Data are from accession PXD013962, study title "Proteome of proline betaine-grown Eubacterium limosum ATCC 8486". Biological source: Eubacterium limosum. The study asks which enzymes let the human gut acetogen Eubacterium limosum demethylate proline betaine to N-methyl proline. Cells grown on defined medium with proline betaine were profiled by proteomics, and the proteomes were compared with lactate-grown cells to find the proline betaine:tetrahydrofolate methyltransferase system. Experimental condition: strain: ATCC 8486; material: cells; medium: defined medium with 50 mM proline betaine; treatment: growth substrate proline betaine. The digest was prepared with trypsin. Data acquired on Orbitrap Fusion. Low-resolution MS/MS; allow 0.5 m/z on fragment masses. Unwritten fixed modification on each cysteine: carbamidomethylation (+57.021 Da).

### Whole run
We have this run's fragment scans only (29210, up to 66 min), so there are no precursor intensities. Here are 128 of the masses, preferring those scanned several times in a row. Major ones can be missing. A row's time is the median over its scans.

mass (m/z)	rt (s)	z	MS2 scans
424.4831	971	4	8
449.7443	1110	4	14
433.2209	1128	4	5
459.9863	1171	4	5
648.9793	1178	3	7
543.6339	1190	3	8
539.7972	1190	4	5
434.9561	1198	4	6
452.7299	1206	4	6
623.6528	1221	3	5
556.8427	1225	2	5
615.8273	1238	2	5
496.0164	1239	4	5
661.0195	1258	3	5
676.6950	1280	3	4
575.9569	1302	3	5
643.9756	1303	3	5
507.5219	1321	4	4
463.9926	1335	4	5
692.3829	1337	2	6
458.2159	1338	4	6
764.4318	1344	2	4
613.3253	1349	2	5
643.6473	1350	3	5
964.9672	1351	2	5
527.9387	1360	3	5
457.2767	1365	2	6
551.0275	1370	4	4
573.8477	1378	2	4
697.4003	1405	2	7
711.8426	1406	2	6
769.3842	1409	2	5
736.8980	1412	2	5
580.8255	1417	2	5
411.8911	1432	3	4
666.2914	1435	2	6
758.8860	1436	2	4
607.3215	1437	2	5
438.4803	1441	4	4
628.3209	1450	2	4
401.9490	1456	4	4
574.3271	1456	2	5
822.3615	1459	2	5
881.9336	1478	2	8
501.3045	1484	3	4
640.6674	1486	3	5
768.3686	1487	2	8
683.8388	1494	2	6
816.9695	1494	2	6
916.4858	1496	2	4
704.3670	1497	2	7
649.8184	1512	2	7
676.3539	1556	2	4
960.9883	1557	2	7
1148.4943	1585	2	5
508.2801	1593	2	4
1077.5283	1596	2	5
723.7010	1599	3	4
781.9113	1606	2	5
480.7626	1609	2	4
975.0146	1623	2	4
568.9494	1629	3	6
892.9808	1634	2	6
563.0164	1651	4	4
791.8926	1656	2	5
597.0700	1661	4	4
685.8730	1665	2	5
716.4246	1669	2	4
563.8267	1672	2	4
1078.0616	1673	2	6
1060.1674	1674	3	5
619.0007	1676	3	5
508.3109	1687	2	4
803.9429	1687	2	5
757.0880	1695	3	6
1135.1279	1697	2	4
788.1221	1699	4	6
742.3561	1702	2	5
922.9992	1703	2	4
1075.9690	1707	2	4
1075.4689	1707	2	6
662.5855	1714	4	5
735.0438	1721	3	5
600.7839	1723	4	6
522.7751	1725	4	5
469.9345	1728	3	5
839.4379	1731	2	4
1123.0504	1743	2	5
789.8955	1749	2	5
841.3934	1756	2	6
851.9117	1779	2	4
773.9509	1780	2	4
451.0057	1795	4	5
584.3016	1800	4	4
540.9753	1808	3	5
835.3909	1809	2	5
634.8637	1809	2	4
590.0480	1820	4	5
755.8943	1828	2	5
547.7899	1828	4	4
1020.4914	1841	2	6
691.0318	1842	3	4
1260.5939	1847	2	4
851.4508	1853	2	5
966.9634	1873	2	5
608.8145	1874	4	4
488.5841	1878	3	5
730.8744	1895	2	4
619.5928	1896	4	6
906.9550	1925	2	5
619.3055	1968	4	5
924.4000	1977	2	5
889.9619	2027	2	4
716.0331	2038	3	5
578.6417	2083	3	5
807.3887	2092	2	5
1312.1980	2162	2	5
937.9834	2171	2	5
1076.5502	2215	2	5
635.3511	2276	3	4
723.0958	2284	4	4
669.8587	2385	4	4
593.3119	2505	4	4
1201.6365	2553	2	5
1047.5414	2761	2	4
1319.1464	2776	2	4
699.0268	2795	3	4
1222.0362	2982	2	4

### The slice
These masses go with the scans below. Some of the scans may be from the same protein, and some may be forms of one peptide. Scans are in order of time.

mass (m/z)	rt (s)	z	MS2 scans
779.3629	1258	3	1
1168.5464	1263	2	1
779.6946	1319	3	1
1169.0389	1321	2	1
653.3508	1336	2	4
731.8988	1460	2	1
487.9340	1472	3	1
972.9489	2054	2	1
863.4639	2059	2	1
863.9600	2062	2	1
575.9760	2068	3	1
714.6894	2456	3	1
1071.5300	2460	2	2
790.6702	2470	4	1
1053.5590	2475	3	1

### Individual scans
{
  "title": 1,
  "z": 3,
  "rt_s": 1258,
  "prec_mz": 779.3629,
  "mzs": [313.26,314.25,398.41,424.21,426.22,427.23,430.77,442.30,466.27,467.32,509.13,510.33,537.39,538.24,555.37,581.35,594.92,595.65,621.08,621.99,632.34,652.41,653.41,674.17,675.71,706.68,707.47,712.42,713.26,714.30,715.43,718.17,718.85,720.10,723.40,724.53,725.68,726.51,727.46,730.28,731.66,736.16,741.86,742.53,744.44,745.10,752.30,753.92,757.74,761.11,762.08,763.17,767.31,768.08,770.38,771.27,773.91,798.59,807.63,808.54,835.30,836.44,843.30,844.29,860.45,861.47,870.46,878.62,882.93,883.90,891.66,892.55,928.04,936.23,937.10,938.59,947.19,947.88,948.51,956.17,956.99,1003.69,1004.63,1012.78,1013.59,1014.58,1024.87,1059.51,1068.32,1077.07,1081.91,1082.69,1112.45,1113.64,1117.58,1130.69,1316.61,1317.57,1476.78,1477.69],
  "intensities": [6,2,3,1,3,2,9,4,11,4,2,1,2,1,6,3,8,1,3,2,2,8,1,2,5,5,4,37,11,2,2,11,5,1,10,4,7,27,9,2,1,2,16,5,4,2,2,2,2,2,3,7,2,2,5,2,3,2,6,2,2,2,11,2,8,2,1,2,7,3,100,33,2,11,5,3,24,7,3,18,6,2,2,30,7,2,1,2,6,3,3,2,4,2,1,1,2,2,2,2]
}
Assignment: IAQIEPCHEQNGVHAADGYAR
Estimated confidence: secure, 99%
From: Acetolactate synthase (B2M23_20170, A0AAC9W527)
Fragment ions: y4 = 466.27 | y5 +D = 581.35 | y7 +AA = 723.40 | y8 +H = 860.45 | y8^2+ = 430.77 | y16^2+ = 891.66 | y18^2+ +IE = 1012.78 | y19^3+ +Q = 718.17 | y20^3+ +A = 741.86 | b3 +IAQ = 313.26 | b4 +I = 426.22 | b5 +E = 555.37 | b14^2+ = 807.63 | b16^2+ +AA = 878.62 | b17^2+ +D = 936.23 | y17-H2O^2+ = 947.19 | b6 or y6 = 652.41 | y19-H2O^3+ or y19-NH3^3+ = 712.42 | y15^2+ or b15^2+ = 843.30 | y17^2+ or b18-NH3^2+ = 956.17 | y4 iso1 = 467.32 | y7 iso1 = 724.53 | y8 iso1 = 861.47

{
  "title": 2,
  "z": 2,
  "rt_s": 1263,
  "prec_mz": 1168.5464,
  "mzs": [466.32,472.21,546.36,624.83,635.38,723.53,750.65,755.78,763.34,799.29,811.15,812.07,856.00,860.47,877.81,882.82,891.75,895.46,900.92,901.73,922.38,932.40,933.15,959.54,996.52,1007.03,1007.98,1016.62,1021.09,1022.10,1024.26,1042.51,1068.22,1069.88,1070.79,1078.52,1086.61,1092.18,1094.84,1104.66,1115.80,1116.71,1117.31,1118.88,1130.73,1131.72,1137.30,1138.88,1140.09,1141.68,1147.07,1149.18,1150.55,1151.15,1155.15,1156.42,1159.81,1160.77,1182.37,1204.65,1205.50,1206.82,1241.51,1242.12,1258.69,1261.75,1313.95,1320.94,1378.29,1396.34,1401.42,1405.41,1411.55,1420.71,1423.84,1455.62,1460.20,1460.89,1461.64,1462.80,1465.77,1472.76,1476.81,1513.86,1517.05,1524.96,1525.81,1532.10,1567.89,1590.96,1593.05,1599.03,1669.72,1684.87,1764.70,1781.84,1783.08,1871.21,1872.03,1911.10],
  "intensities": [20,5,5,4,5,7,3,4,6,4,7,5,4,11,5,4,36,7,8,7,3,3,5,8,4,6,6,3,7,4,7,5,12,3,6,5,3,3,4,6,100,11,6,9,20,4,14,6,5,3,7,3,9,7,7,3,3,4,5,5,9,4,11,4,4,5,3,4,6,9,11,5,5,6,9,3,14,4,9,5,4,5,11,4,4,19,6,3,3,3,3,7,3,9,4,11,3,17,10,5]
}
The same neutral mass as scan 1, at another charge and at about the same time. Shared peaks include that scan's y4, y7, y8 and y16^2+.
Assignment: IAQIEPCHEQNGVHAADGYAR
Estimated confidence: secure, 99%
From: Acetolactate synthase (B2M23_20170, A0AAC9W527)
Fragment ions: y4 = 466.32 | y7 +AAD = 723.53 | y8 +H = 860.47 | y9 +V = 959.54 | y10 +G = 1016.62 | y11 +N = 1130.73 | y12 +Q = 1258.69 | y14 +HE = 1524.96 | y16 +PC = 1781.84 | y16^2+ = 891.75 | b9 = 1078.52 | b13 = 1476.81 | b15 or y15 = 1684.87 | y11 iso1 = 1131.72 | y14 iso1 = 1525.81

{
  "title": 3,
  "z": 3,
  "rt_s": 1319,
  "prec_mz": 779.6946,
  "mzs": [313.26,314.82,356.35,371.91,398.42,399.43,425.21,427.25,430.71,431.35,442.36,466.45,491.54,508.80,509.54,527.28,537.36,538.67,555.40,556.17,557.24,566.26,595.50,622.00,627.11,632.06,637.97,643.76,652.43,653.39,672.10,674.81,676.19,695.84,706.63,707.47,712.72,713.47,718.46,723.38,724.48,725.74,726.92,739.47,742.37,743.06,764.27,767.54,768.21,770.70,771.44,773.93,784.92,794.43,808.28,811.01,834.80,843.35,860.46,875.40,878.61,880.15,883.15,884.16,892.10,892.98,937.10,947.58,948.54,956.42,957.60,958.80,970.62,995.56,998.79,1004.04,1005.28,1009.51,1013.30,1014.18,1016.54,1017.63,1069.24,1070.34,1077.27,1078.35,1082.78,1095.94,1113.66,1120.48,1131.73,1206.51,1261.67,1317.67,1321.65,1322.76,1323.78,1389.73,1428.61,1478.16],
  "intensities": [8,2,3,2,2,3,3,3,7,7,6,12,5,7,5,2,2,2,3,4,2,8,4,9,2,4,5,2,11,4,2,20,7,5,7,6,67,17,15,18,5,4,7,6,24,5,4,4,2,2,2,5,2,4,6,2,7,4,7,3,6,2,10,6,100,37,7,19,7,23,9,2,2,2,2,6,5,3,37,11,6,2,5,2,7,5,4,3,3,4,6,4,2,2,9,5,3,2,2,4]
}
Compared with scan 2, this peptide measures about 0.98 Da heavier. Shared peaks include that scan's y7, y8, y10 and y16^2+.
Assignment: IAQIEPCHEQN(+0.98)GVHAADGYAR
Estimated confidence: secure, 98%
From: Acetolactate synthase (B2M23_20170, A0AAC9W527)
Fragment ions: y7 = 723.38 | y8 +H = 860.46 | y10 +GV = 1016.54 | y10^2+ = 508.80 | y11 +N(+0.98) = 1131.73 | y16^2+ = 892.10 | y17^2+ +E = 956.42 | y18^2+ +I = 1013.30 | y19^3+ +Q = 718.46 | y20^3+ +A = 742.37 | b3 +IAQ = 313.26 | b5 +IE = 555.40 | b11 = 1321.65 | b13^2+ +GV = 739.47 | y16-H2O^2+ = 883.15 | y17-H2O^2+ = 947.58 | b5-H2O = 537.36 | b7-H2O = 794.43 | y4 or b8-H2O^2+ = 466.45 | b6 or y6 = 652.43 | y19-H2O^3+ or y19-NH3^3+ = 712.72 | y7 iso1 = 724.48 | y10 iso1 = 1017.63 | b11 iso1 = 1322.76

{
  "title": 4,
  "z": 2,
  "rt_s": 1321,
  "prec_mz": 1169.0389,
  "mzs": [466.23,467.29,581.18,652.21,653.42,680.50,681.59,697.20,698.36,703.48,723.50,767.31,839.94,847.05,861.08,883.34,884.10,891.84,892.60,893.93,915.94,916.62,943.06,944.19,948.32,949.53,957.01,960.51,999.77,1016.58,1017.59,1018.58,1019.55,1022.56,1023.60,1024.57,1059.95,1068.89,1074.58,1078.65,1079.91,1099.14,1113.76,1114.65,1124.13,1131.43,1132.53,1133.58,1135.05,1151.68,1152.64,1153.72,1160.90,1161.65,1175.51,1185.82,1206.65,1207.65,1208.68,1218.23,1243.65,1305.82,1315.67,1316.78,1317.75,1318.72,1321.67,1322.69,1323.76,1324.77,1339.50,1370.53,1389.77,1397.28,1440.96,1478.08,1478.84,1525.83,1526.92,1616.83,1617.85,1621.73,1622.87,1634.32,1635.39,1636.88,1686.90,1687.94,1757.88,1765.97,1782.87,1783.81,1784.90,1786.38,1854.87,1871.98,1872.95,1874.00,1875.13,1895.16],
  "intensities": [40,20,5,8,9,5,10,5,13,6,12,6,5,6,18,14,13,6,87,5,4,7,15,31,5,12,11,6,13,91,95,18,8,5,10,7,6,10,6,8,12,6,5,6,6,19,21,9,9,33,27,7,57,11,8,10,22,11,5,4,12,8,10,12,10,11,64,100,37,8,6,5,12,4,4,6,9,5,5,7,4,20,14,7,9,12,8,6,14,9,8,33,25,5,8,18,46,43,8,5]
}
Same neutral mass as scan 3, at another charge and at about the same time. Recurring here: that scan's b11, y7 and y10.
Assignment: IAQIEPCHEQN(+0.98)GVHAADGYAR
Estimated confidence: probable, 95%
From: Acetolactate synthase (B2M23_20170, A0AAC9W527)
Fragment ions: y4 = 466.23 | y7 +AAD = 723.50 | y10 +GVH = 1016.58 | y14 = 1525.83 | y16 +PC = 1782.87 | b8 = 949.53 | b9 +E = 1078.65 | b10 +Q = 1206.65 | b11 +N(+0.98) = 1321.67 | b17 = 1871.98 | y11-NH3 = 1114.65 | b17-NH3 = 1854.87 | b10 iso1 = 1207.65 | y14 iso1 = 1526.92

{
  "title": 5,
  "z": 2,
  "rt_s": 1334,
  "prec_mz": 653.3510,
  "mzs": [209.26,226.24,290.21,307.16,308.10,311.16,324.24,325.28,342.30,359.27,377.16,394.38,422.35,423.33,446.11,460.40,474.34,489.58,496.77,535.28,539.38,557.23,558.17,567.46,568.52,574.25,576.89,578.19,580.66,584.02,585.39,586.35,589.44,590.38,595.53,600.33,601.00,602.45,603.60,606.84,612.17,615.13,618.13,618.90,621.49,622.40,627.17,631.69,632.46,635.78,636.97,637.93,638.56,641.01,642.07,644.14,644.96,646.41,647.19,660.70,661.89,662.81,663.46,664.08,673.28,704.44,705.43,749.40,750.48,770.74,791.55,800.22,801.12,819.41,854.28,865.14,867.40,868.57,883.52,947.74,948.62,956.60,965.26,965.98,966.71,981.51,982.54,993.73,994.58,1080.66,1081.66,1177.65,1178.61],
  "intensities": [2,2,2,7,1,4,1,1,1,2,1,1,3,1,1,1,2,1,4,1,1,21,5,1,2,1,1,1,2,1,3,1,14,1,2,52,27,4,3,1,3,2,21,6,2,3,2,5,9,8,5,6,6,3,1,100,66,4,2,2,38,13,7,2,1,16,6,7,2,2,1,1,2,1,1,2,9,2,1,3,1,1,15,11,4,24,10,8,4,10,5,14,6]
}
Assignment: KPVNYFPTPSR
Estimated confidence: secure, 99%
From: Acetolactate synthase (B2M23_20170, A0AAC9W527)
Fragment ions: y5 = 557.23 | y6 +F = 704.44 | y7 +Y = 867.40 | y8 +N = 981.51 | y9 +V = 1080.66 | y10 +P = 1177.65 | y10^2+ = 589.44 | b5 = 602.45 | b6 +F = 749.40 | b3-H2O = 307.16 | b4-NH3 = 422.35 | b5-NH3 = 585.39 | precursor-H2O^2+ = 644.14 | b4-NH3 iso1 = 423.33 | y5 iso1 = 558.17 | b5-NH3 iso1 = 586.35 | y6 iso1 = 705.43 | b6 iso1 = 750.48 | y7 iso1 = 868.57 | y8 iso1 = 982.54 | y9 iso1 = 1081.66 | y10 iso1 = 1178.61

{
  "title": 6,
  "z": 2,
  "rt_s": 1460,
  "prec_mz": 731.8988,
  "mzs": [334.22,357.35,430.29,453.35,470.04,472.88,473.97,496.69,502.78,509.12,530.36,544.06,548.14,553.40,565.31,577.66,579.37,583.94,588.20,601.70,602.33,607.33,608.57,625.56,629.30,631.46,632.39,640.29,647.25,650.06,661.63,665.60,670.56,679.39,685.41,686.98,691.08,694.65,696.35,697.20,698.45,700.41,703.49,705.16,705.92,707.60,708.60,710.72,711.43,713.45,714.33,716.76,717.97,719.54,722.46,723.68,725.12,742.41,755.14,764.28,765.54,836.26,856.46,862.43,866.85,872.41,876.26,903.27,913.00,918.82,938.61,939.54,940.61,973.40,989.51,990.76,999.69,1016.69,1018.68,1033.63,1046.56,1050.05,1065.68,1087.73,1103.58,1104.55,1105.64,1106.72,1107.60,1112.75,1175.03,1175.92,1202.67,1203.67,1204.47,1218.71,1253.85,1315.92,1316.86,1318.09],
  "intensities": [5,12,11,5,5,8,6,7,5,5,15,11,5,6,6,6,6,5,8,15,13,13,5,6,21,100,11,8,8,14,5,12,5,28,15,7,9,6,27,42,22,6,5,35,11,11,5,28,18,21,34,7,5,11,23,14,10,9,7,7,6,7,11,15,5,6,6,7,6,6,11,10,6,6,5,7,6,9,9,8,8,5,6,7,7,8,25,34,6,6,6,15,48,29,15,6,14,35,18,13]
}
Assignment: AERPMIYAGGGVLK at M+1
Estimated confidence: secure, 99%
From: Acetolactate synthase (B2M23_20170, A0AAC9W527)
Fragment ions: y6 = 530.36 | y11 = 1105.64 | y11^2+ = 553.40 | y12^2+ +R = 631.46 | b3 +AER = 357.35 | b6 +PMI = 698.45 | b9 +YAG = 989.51 | b10 +G = 1046.56 | b11 +G = 1103.58 | b12 +V = 1202.67 | b13 +L = 1315.92 | precursor-H2O^2+ = 722.46 | b12 iso1 = 1203.67 | b13 iso1 = 1316.86

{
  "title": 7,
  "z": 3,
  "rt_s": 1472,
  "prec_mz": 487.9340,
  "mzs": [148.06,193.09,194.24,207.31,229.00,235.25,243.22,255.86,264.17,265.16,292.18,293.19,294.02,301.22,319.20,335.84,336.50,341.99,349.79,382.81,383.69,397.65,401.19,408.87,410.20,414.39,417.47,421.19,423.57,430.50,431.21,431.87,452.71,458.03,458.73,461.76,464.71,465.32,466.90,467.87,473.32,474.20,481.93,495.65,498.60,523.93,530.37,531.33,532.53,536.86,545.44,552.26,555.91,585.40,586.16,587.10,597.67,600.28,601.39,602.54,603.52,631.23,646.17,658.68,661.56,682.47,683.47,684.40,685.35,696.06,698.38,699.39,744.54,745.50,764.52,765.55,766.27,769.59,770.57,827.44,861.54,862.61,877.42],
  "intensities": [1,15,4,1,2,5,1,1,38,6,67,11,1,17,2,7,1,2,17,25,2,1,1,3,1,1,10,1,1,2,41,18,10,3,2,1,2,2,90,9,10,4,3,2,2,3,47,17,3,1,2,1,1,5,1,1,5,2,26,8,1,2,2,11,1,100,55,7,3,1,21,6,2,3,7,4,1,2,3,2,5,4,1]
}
Assignment: AERPMIYAGGGVLK
Estimated confidence: secure, 99%
From: Acetolactate synthase (B2M23_20170, A0AAC9W527)
Fragment ions: y5 = 473.32 | y6 +G = 530.37 | y7 +A = 601.39 | y7^2+ = 301.22 | y8 +Y = 764.52 | y8^2+ = 382.81 | b5 = 585.40 | b6 +I = 698.38 | b6^2+ = 349.79 | b7 +Y = 861.54 | b7^2+ = 431.21 | b8^2+ +A = 466.90 | b10^2+ +GG = 523.93 | b13^2+ +GVL = 658.68 | y5 iso1 = 474.20 | y6 iso1 = 531.33 | y7 iso1 = 602.54 | b6 iso1 = 699.39 | y8 iso1 = 765.55 | b7 iso1 = 862.61

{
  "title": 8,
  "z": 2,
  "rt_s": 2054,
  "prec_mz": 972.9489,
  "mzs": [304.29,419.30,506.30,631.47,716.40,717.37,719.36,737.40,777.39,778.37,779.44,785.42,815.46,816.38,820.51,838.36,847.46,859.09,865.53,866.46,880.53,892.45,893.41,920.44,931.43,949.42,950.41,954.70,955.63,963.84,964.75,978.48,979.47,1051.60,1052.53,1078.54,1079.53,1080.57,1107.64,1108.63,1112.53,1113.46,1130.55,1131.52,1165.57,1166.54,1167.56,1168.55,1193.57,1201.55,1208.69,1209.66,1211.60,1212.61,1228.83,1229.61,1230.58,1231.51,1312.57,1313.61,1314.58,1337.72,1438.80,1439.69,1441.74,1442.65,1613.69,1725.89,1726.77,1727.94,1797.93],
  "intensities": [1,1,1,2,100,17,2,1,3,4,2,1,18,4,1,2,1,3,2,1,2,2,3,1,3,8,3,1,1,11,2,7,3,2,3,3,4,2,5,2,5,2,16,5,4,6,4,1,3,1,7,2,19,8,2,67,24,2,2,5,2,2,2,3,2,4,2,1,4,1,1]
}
Assignment: DIFMTETEYVPLSDER
Estimated confidence: secure, 99%
From: Acetolactate synthase (B2M23_20170, A0AAC9W527)
Fragment ions: y4 = 506.30 | y6 +PL = 716.40 | y7 +V = 815.46 | y8 +Y = 978.48 | y9 +E = 1107.64 | y10 +T = 1208.69 | y12 +TE = 1438.80 | y14^2+ +FM = 859.09 | b6 = 737.40 | b7 +T = 838.36 | b9 +EY = 1130.55 | b10 +V = 1229.61 | b12 +PL = 1439.69 | b6-H2O = 719.36 | b8-H2O = 949.42 | b9-H2O = 1112.53 | b10-H2O = 1211.60 | precursor-H2O^2+ = 963.84 | y6 iso1 = 717.37 | y7 iso1 = 816.38 | b8-H2O iso1 = 950.41 | y8 iso1 = 979.47 | y9 iso1 = 1108.63 | b9-H2O iso1 = 1113.46 | b9 iso1 = 1131.52 | y10 iso1 = 1209.66 | b10-H2O iso1 = 1212.61 | b10 iso1 = 1230.58

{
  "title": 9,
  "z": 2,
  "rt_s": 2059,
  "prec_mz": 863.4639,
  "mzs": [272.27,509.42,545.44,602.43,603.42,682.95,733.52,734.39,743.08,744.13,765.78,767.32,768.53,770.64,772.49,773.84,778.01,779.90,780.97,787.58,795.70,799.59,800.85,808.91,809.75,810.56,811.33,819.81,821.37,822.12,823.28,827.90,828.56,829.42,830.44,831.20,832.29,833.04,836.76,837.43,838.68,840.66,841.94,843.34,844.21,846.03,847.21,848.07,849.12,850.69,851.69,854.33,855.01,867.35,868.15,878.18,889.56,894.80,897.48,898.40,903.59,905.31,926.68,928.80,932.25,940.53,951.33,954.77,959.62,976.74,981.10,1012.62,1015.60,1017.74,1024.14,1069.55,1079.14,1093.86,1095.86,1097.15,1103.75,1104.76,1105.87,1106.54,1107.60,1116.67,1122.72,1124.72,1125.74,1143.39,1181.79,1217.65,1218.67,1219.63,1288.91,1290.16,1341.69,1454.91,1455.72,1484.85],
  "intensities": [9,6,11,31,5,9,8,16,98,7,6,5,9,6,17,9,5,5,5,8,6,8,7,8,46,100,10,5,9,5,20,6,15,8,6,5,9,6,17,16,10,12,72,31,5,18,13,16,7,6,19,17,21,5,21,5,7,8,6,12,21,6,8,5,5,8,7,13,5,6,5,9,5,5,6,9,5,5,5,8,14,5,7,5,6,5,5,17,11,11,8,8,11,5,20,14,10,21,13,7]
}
Assignment: AGIPVANSLMGLGCIPR
Estimated confidence: secure, 99%
From: Acetolactate synthase (B2M23_20170, A0AAC9W527)
Fragment ions: y2 +PR = 272.27 | y4 +CI = 545.44 | y5 +G = 602.43 | y7 +GL = 772.49 | y8 +M = 903.59 | y10 +SL = 1103.75 | y11 +N = 1217.65 | y12 +A = 1288.91 | y14 +PV = 1484.85 | y14^2+ = 743.08 | y15^2+ +I = 799.59 | b6 = 509.42 | b10 = 954.77 | b12 +GL = 1124.72 | b13 +G = 1181.79 | b14 +C = 1341.69 | b15 +I = 1454.91 | b12-NH3 = 1107.60 | y5 iso1 = 603.42 | y10 iso1 = 1104.76 | b12 iso1 = 1125.74 | b15 iso1 = 1455.72

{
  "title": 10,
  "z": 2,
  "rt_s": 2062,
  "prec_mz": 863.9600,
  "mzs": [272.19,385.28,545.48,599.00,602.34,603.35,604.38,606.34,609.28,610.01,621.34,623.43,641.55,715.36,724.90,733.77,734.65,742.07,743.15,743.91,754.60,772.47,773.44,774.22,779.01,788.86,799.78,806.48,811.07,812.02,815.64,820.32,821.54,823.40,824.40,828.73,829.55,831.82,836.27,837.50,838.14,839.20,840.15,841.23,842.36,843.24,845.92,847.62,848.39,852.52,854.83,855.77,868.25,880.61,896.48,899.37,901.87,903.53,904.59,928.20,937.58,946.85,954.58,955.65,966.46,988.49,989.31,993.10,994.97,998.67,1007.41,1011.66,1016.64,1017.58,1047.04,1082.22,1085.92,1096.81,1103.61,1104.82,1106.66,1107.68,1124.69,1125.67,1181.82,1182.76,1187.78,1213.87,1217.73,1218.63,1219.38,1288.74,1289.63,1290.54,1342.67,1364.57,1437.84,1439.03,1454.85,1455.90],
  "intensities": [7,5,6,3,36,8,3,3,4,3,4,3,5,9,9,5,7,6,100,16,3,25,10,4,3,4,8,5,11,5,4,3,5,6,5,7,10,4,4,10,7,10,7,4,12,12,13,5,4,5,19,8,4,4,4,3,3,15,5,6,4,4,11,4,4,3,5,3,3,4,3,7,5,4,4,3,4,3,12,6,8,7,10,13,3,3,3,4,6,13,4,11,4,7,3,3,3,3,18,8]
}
Assignment: AGIPVANSLMGLGCIPR at M+1
Estimated confidence: secure, 99%
From: Acetolactate synthase (B2M23_20170, A0AAC9W527)
Fragment ions: y2 +PR = 272.19 | y3 +I = 385.28 | y4 +C = 545.48 | y5 +G = 602.34 | y6 +L = 715.36 | y7 +G = 772.47 | y8 +M = 903.53 | y9 +L = 1016.64 | y10 +S = 1103.61 | y11 +N = 1217.73 | y12 +A = 1288.74 | y14^2+ +PV = 743.15 | b7 = 623.43 | b10 +SLM = 954.58 | b11 +G = 1011.66 | b12 +L = 1124.69 | b13 +G = 1181.82 | b15 +CI = 1454.85 | b7-NH3 = 606.34 | b9-NH3 = 806.48 | b10-NH3 = 937.58 | b12-H2O = 1106.66 | b15-NH3 = 1437.84 | precursor-H2O^2+ = 854.83 | y5 iso1 = 603.35 | y7 iso1 = 773.44 | y8 iso1 = 904.59 | b10 iso1 = 955.65 | y12 iso1 = 1289.63 | b15-NH3 iso1 = 1439.03 | b15 iso1 = 1455.90

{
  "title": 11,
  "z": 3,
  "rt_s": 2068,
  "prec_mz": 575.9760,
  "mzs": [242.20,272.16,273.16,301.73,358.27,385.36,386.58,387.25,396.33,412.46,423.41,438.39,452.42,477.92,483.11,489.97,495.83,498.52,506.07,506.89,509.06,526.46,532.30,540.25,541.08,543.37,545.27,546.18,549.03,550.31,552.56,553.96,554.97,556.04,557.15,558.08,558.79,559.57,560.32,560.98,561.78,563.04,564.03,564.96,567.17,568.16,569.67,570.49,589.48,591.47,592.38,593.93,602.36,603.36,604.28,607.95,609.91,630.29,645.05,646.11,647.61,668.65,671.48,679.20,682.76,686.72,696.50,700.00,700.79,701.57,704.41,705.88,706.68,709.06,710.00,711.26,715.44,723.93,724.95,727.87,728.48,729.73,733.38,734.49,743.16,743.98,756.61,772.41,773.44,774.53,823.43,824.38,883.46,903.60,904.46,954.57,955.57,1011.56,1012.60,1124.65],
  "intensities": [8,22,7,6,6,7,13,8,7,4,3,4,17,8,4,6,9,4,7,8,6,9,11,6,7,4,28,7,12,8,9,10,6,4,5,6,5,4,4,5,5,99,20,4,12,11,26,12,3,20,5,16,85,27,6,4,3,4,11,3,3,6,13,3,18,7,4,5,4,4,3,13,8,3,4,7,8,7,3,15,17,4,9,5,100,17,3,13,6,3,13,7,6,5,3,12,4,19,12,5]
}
The same neutral mass as scan 9, in a different charge state and at about the same time. Shared peaks include scan 9's b10, b12, y2, y4, y5, y7 and y14^2+.
Assignment: AGIPVANSLMGLGCIPR
Estimated confidence: secure, 99%
From: Acetolactate synthase (B2M23_20170, A0AAC9W527)
Fragment ions: y2 +PR = 272.16 | y4 +CI = 545.27 | y5 +G = 602.36 | y6 +L = 715.44 | y7 +G = 772.41 | y8^2+ +M = 452.42 | y10^2+ +SL = 552.56 | y12^2+ +AN = 645.05 | y14^2+ +PV = 743.16 | b3 +AGI = 242.20 | b9 = 823.43 | b10 +M = 954.57 | b10^2+ = 477.92 | b11 +G = 1011.56 | b12 +L = 1124.65 | b12^2+ = 563.04 | b13^2+ +G = 591.47 | b14^2+ +C = 671.48 | b15^2+ +I = 727.87 | b12-H2O^2+ = 553.96 | y4 iso1 = 546.18 | y5 iso1 = 603.36 | y7 iso1 = 773.44 | b9 iso1 = 824.38 | b10 iso1 = 955.57 | b11 iso1 = 1012.60

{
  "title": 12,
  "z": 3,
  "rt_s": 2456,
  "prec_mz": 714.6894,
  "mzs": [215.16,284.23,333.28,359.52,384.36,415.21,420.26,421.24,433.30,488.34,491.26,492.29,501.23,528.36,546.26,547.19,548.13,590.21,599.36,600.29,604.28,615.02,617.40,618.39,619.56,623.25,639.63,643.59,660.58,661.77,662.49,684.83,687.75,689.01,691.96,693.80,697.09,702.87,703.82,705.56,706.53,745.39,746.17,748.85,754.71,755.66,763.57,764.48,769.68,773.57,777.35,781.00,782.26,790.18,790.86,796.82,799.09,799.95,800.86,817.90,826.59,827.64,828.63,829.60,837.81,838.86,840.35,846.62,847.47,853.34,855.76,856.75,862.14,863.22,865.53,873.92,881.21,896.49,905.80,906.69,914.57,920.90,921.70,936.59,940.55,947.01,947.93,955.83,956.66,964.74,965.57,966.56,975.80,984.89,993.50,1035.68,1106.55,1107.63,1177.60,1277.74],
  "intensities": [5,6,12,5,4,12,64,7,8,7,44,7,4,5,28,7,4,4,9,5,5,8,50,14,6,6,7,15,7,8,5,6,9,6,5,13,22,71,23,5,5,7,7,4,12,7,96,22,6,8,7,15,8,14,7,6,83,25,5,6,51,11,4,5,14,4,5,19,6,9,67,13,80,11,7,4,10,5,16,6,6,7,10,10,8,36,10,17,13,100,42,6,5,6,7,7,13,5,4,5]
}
Assignment: DVSMLAPSIYEAFNIASTGR
Estimated confidence: secure, 99%
From: Acetolactate synthase (B2M23_20170, A0AAC9W527)
Fragment ions: y3 +TGR = 333.28 | y4 +S = 420.26 | y5 +A = 491.26 | y6 +I = 604.28 | y8 +FN = 865.53 | y9 +A = 936.59 | y11^2+ +YE = 615.02 | y14^2+ +PSI = 763.57 | y15^2+ +A = 799.09 | y16^2+ +L = 855.76 | y18^2+ +SM = 964.74 | b5 = 546.26 | b6 +A = 617.40 | b9 +PSI = 914.57 | b12 +YEA = 1277.74 | b15^2+ +FNI = 826.59 | b16^2+ +A = 862.14 | b17^2+ +S = 905.80 | y16-H2O^2+ = 846.62 | b3-H2O = 284.23 | b4-H2O = 415.21 | b5-H2O = 528.36 | b6-H2O = 599.36 | b18-H2O^2+ = 947.01 | b4 or y8^2+ = 433.30 | y4 iso1 = 421.24 | y5 iso1 = 492.29 | b5 iso1 = 547.19 | b6 iso1 = 618.39

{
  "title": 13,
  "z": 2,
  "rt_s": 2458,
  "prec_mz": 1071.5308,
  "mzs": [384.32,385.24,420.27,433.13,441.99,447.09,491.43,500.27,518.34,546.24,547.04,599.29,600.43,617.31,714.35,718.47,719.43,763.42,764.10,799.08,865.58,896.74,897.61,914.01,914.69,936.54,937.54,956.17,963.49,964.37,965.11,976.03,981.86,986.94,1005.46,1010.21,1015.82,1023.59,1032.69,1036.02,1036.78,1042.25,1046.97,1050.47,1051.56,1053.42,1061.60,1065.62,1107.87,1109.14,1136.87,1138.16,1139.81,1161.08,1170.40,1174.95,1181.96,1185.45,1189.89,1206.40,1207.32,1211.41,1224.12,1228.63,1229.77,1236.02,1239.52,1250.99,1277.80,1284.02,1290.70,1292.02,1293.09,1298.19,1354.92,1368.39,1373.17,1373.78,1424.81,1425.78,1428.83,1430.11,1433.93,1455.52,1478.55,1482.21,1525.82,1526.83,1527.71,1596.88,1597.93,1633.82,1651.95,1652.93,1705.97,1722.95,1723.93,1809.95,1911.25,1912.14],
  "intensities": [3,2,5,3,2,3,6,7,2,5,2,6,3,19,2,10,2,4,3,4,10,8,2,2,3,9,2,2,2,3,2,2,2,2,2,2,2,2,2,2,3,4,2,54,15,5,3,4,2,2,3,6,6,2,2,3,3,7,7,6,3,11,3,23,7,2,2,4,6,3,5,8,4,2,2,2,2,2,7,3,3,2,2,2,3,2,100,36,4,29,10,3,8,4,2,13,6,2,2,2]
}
Same neutral mass as scan 12, at another charge and at about the same time. Recurring here: scan 12's b6, b12, y4, y5, y8, y9, y14^2+ and y15^2+.
Assignment: DVSMLAPSIYEAFNIASTGR
Estimated confidence: secure, 99%
From: Acetolactate synthase (B2M23_20170, A0AAC9W527)
Fragment ions: y4 = 420.27 | y5 +A = 491.43 | y7 +NI = 718.47 | y8 +F = 865.58 | y9 +A = 936.54 | y10 +E = 1065.62 | y11 +Y = 1228.63 | y13 +SI = 1428.83 | y14 +P = 1525.82 | y14^2+ = 763.42 | y15 +A = 1596.88 | y15^2+ = 799.08 | b4 = 433.13 | b5 +L = 546.24 | b6 +A = 617.31 | b7 +P = 714.35 | b12 = 1277.80 | b13 +F = 1424.81 | b15 +NI = 1651.95 | b16 +A = 1722.95 | b17 +S = 1809.95 | b6-H2O = 599.29 | b15-H2O = 1633.82 | a5 = 518.34 | b6-H2O iso1 = 600.43 | y7 iso1 = 719.43 | y9 iso1 = 937.54 | y11 iso1 = 1229.77 | b13 iso1 = 1425.78 | y14 iso1 = 1526.83 | y15 iso1 = 1597.93 | b15 iso1 = 1652.93 | b16 iso1 = 1723.93

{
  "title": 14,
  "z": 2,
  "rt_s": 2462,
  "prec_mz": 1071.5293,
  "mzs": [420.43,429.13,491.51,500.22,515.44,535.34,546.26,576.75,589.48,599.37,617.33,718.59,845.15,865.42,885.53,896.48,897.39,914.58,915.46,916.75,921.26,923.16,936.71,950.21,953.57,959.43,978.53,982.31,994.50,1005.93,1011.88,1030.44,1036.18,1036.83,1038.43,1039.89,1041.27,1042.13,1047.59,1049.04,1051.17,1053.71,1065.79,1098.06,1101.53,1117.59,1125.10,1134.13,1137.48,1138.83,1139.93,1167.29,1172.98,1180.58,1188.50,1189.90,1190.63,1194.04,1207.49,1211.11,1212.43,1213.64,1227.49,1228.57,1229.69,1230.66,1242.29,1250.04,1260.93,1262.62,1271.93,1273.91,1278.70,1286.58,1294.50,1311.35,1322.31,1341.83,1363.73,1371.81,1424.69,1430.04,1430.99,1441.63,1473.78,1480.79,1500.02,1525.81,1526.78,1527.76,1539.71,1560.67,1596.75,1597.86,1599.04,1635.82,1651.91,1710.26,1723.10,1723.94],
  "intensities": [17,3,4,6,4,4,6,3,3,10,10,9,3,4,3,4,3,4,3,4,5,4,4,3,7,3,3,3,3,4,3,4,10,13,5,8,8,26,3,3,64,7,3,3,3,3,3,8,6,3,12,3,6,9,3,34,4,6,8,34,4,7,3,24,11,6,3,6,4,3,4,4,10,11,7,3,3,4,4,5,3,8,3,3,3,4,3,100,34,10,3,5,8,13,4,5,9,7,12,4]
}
The same neutral mass as scan 12, in a different charge state and at about the same time. Shared peaks include that scan's b5, b6, b9, y4, y5, y8 and y9.
Assignment: DVSMLAPSIYEAFNIASTGR
Estimated confidence: secure, 99%
From: Acetolactate synthase (B2M23_20170, A0AAC9W527)
Fragment ions: y4 = 420.43 | y5 +A = 491.51 | y7 +NI = 718.59 | y8 +F = 865.42 | y9 +A = 936.71 | y11 +YE = 1228.57 | y12 +I = 1341.83 | y14 +PS = 1525.81 | y15 +A = 1596.75 | b5 = 546.26 | b6 +A = 617.33 | b9 +PSI = 914.58 | b13 = 1424.69 | b15 +NI = 1651.91 | b16 +A = 1723.10 | y10-H2O = 1047.59 | b6-H2O = 599.37 | b9-H2O = 896.48 | a6 = 589.48 | y11 iso1 = 1229.69 | y14 iso1 = 1526.78 | b16 iso1 = 1723.94

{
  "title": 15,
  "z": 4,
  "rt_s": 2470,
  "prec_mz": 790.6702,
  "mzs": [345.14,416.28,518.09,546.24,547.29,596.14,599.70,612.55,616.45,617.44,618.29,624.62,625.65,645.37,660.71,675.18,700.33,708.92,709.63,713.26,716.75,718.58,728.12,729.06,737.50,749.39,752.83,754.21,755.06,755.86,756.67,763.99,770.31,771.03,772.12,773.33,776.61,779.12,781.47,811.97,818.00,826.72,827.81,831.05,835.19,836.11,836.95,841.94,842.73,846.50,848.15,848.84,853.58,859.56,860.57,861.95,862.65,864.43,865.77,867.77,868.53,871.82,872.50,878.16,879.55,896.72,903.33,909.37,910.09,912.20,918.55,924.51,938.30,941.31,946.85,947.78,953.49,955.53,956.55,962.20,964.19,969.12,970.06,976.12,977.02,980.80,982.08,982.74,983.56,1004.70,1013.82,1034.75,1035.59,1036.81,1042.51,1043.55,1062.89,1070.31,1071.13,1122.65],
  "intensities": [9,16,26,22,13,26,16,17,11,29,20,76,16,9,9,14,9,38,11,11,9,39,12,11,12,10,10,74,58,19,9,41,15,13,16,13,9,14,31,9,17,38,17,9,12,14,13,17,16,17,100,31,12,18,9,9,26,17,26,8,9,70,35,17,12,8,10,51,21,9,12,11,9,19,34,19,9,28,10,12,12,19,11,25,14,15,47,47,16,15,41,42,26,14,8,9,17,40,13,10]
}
Assignment: DVSMLAPSIYEAFNIASTGRPGPVVIDIPK at M+2
Estimated confidence: favoured, 75%
Not ruled out: DVSMLAPSIYEAFN(+0.98)IASTGRPGPVVIDIPK at M+1, outside chance, 15%
From: Acetolactate synthase (B2M23_20170, A0AAC9W527)
Fragment ions (top candidate): y10 = 1034.75 | y12^2+ +GR = 624.62 | y14^2+ +ST = 718.58 | y15^2+ +A = 754.21 | y17^2+ +NI = 867.77 | y18^2+ +F = 941.31 | y21^2+ +YEA = 1122.65 | y24^3+ +PSI = 848.15 | y25^3+ +A = 871.82 | y26^3+ +L = 909.37 | y28^3+ +SM = 982.08 | b5 = 546.24 | b6 +A = 617.44 | b15^2+ = 826.72 | b16^2+ +A = 861.95 | y10 iso1 = 1035.59

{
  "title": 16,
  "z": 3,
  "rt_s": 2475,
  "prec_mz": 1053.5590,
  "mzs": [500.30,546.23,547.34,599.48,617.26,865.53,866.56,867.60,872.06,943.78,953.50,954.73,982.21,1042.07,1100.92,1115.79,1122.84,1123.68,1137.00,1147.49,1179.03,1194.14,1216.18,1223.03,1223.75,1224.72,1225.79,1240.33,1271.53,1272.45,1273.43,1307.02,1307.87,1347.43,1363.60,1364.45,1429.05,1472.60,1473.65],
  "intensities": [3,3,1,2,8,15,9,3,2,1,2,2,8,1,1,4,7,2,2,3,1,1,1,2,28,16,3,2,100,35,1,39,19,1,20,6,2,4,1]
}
Assignment: DVSMLAPSIYEAFNIASTGRPGPVVIDIPK at M+1
Estimated confidence: probable, 90%
From: Acetolactate synthase (B2M23_20170, A0AAC9W527)
Fragment ions: y21^2+ = 1122.84 | y24^2+ +PSI = 1271.53 | y25^2+ +A = 1307.02 | y26^2+ +L = 1363.60 | y27^2+ +M = 1429.05 | y28^2+ +S = 1472.60 | y28^3+ = 982.21 | b5 = 546.23 | b6 +A = 617.26 | y25-H2O^3+ = 865.53 | b6-H2O = 599.48 | b5 iso1 = 547.34

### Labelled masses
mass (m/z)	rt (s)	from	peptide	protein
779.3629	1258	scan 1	IAQIEPCHEQNGVHAADGYAR	Acetolactate synthase (A0AAC9W527)
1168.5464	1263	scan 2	IAQIEPCHEQNGVHAADGYAR	Acetolactate synthase (A0AAC9W527)
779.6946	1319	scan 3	IAQIEPCHEQN(+0.98)GVHAADGYAR	Acetolactate synthase (A0AAC9W527)
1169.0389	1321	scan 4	IAQIEPCHEQN(+0.98)GVHAADGYAR	Acetolactate synthase (A0AAC9W527)
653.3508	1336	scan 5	KPVNYFPTPSR	Acetolactate synthase (A0AAC9W527)
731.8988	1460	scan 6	AERPMIYAGGGVLK at M+1	Acetolactate synthase (A0AAC9W527)
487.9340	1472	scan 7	AERPMIYAGGGVLK	Acetolactate synthase (A0AAC9W527)
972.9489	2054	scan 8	DIFMTETEYVPLSDER	Acetolactate synthase (A0AAC9W527)
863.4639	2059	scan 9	AGIPVANSLMGLGCIPR	Acetolactate synthase (A0AAC9W527)
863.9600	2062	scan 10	AGIPVANSLMGLGCIPR at M+1	Acetolactate synthase (A0AAC9W527)
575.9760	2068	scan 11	AGIPVANSLMGLGCIPR	Acetolactate synthase (A0AAC9W527)
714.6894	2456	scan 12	DVSMLAPSIYEAFNIASTGR	Acetolactate synthase (A0AAC9W527)
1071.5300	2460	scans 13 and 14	DVSMLAPSIYEAFNIASTGR	Acetolactate synthase (A0AAC9W527)
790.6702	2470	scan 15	DVSMLAPSIYEAFNIASTGRPGPVVIDIPK at M+2 (uncertain)	Acetolactate synthase (A0AAC9W527)
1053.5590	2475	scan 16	DVSMLAPSIYEAFNIASTGRPGPVVIDIPK at M+1	Acetolactate synthase (A0AAC9W527)

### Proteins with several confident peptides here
- Scans 1, 2, 3, 4, 5, 6, 7, 8, 9, 10, 11, 12, 13, 14, 15 and 16: 7 peptides of Acetolactate synthase (B2M23_20170, A0AAC9W527). These scans cover residues 47-67, 138-194, 207-220 and 234-250 of its 555 residues.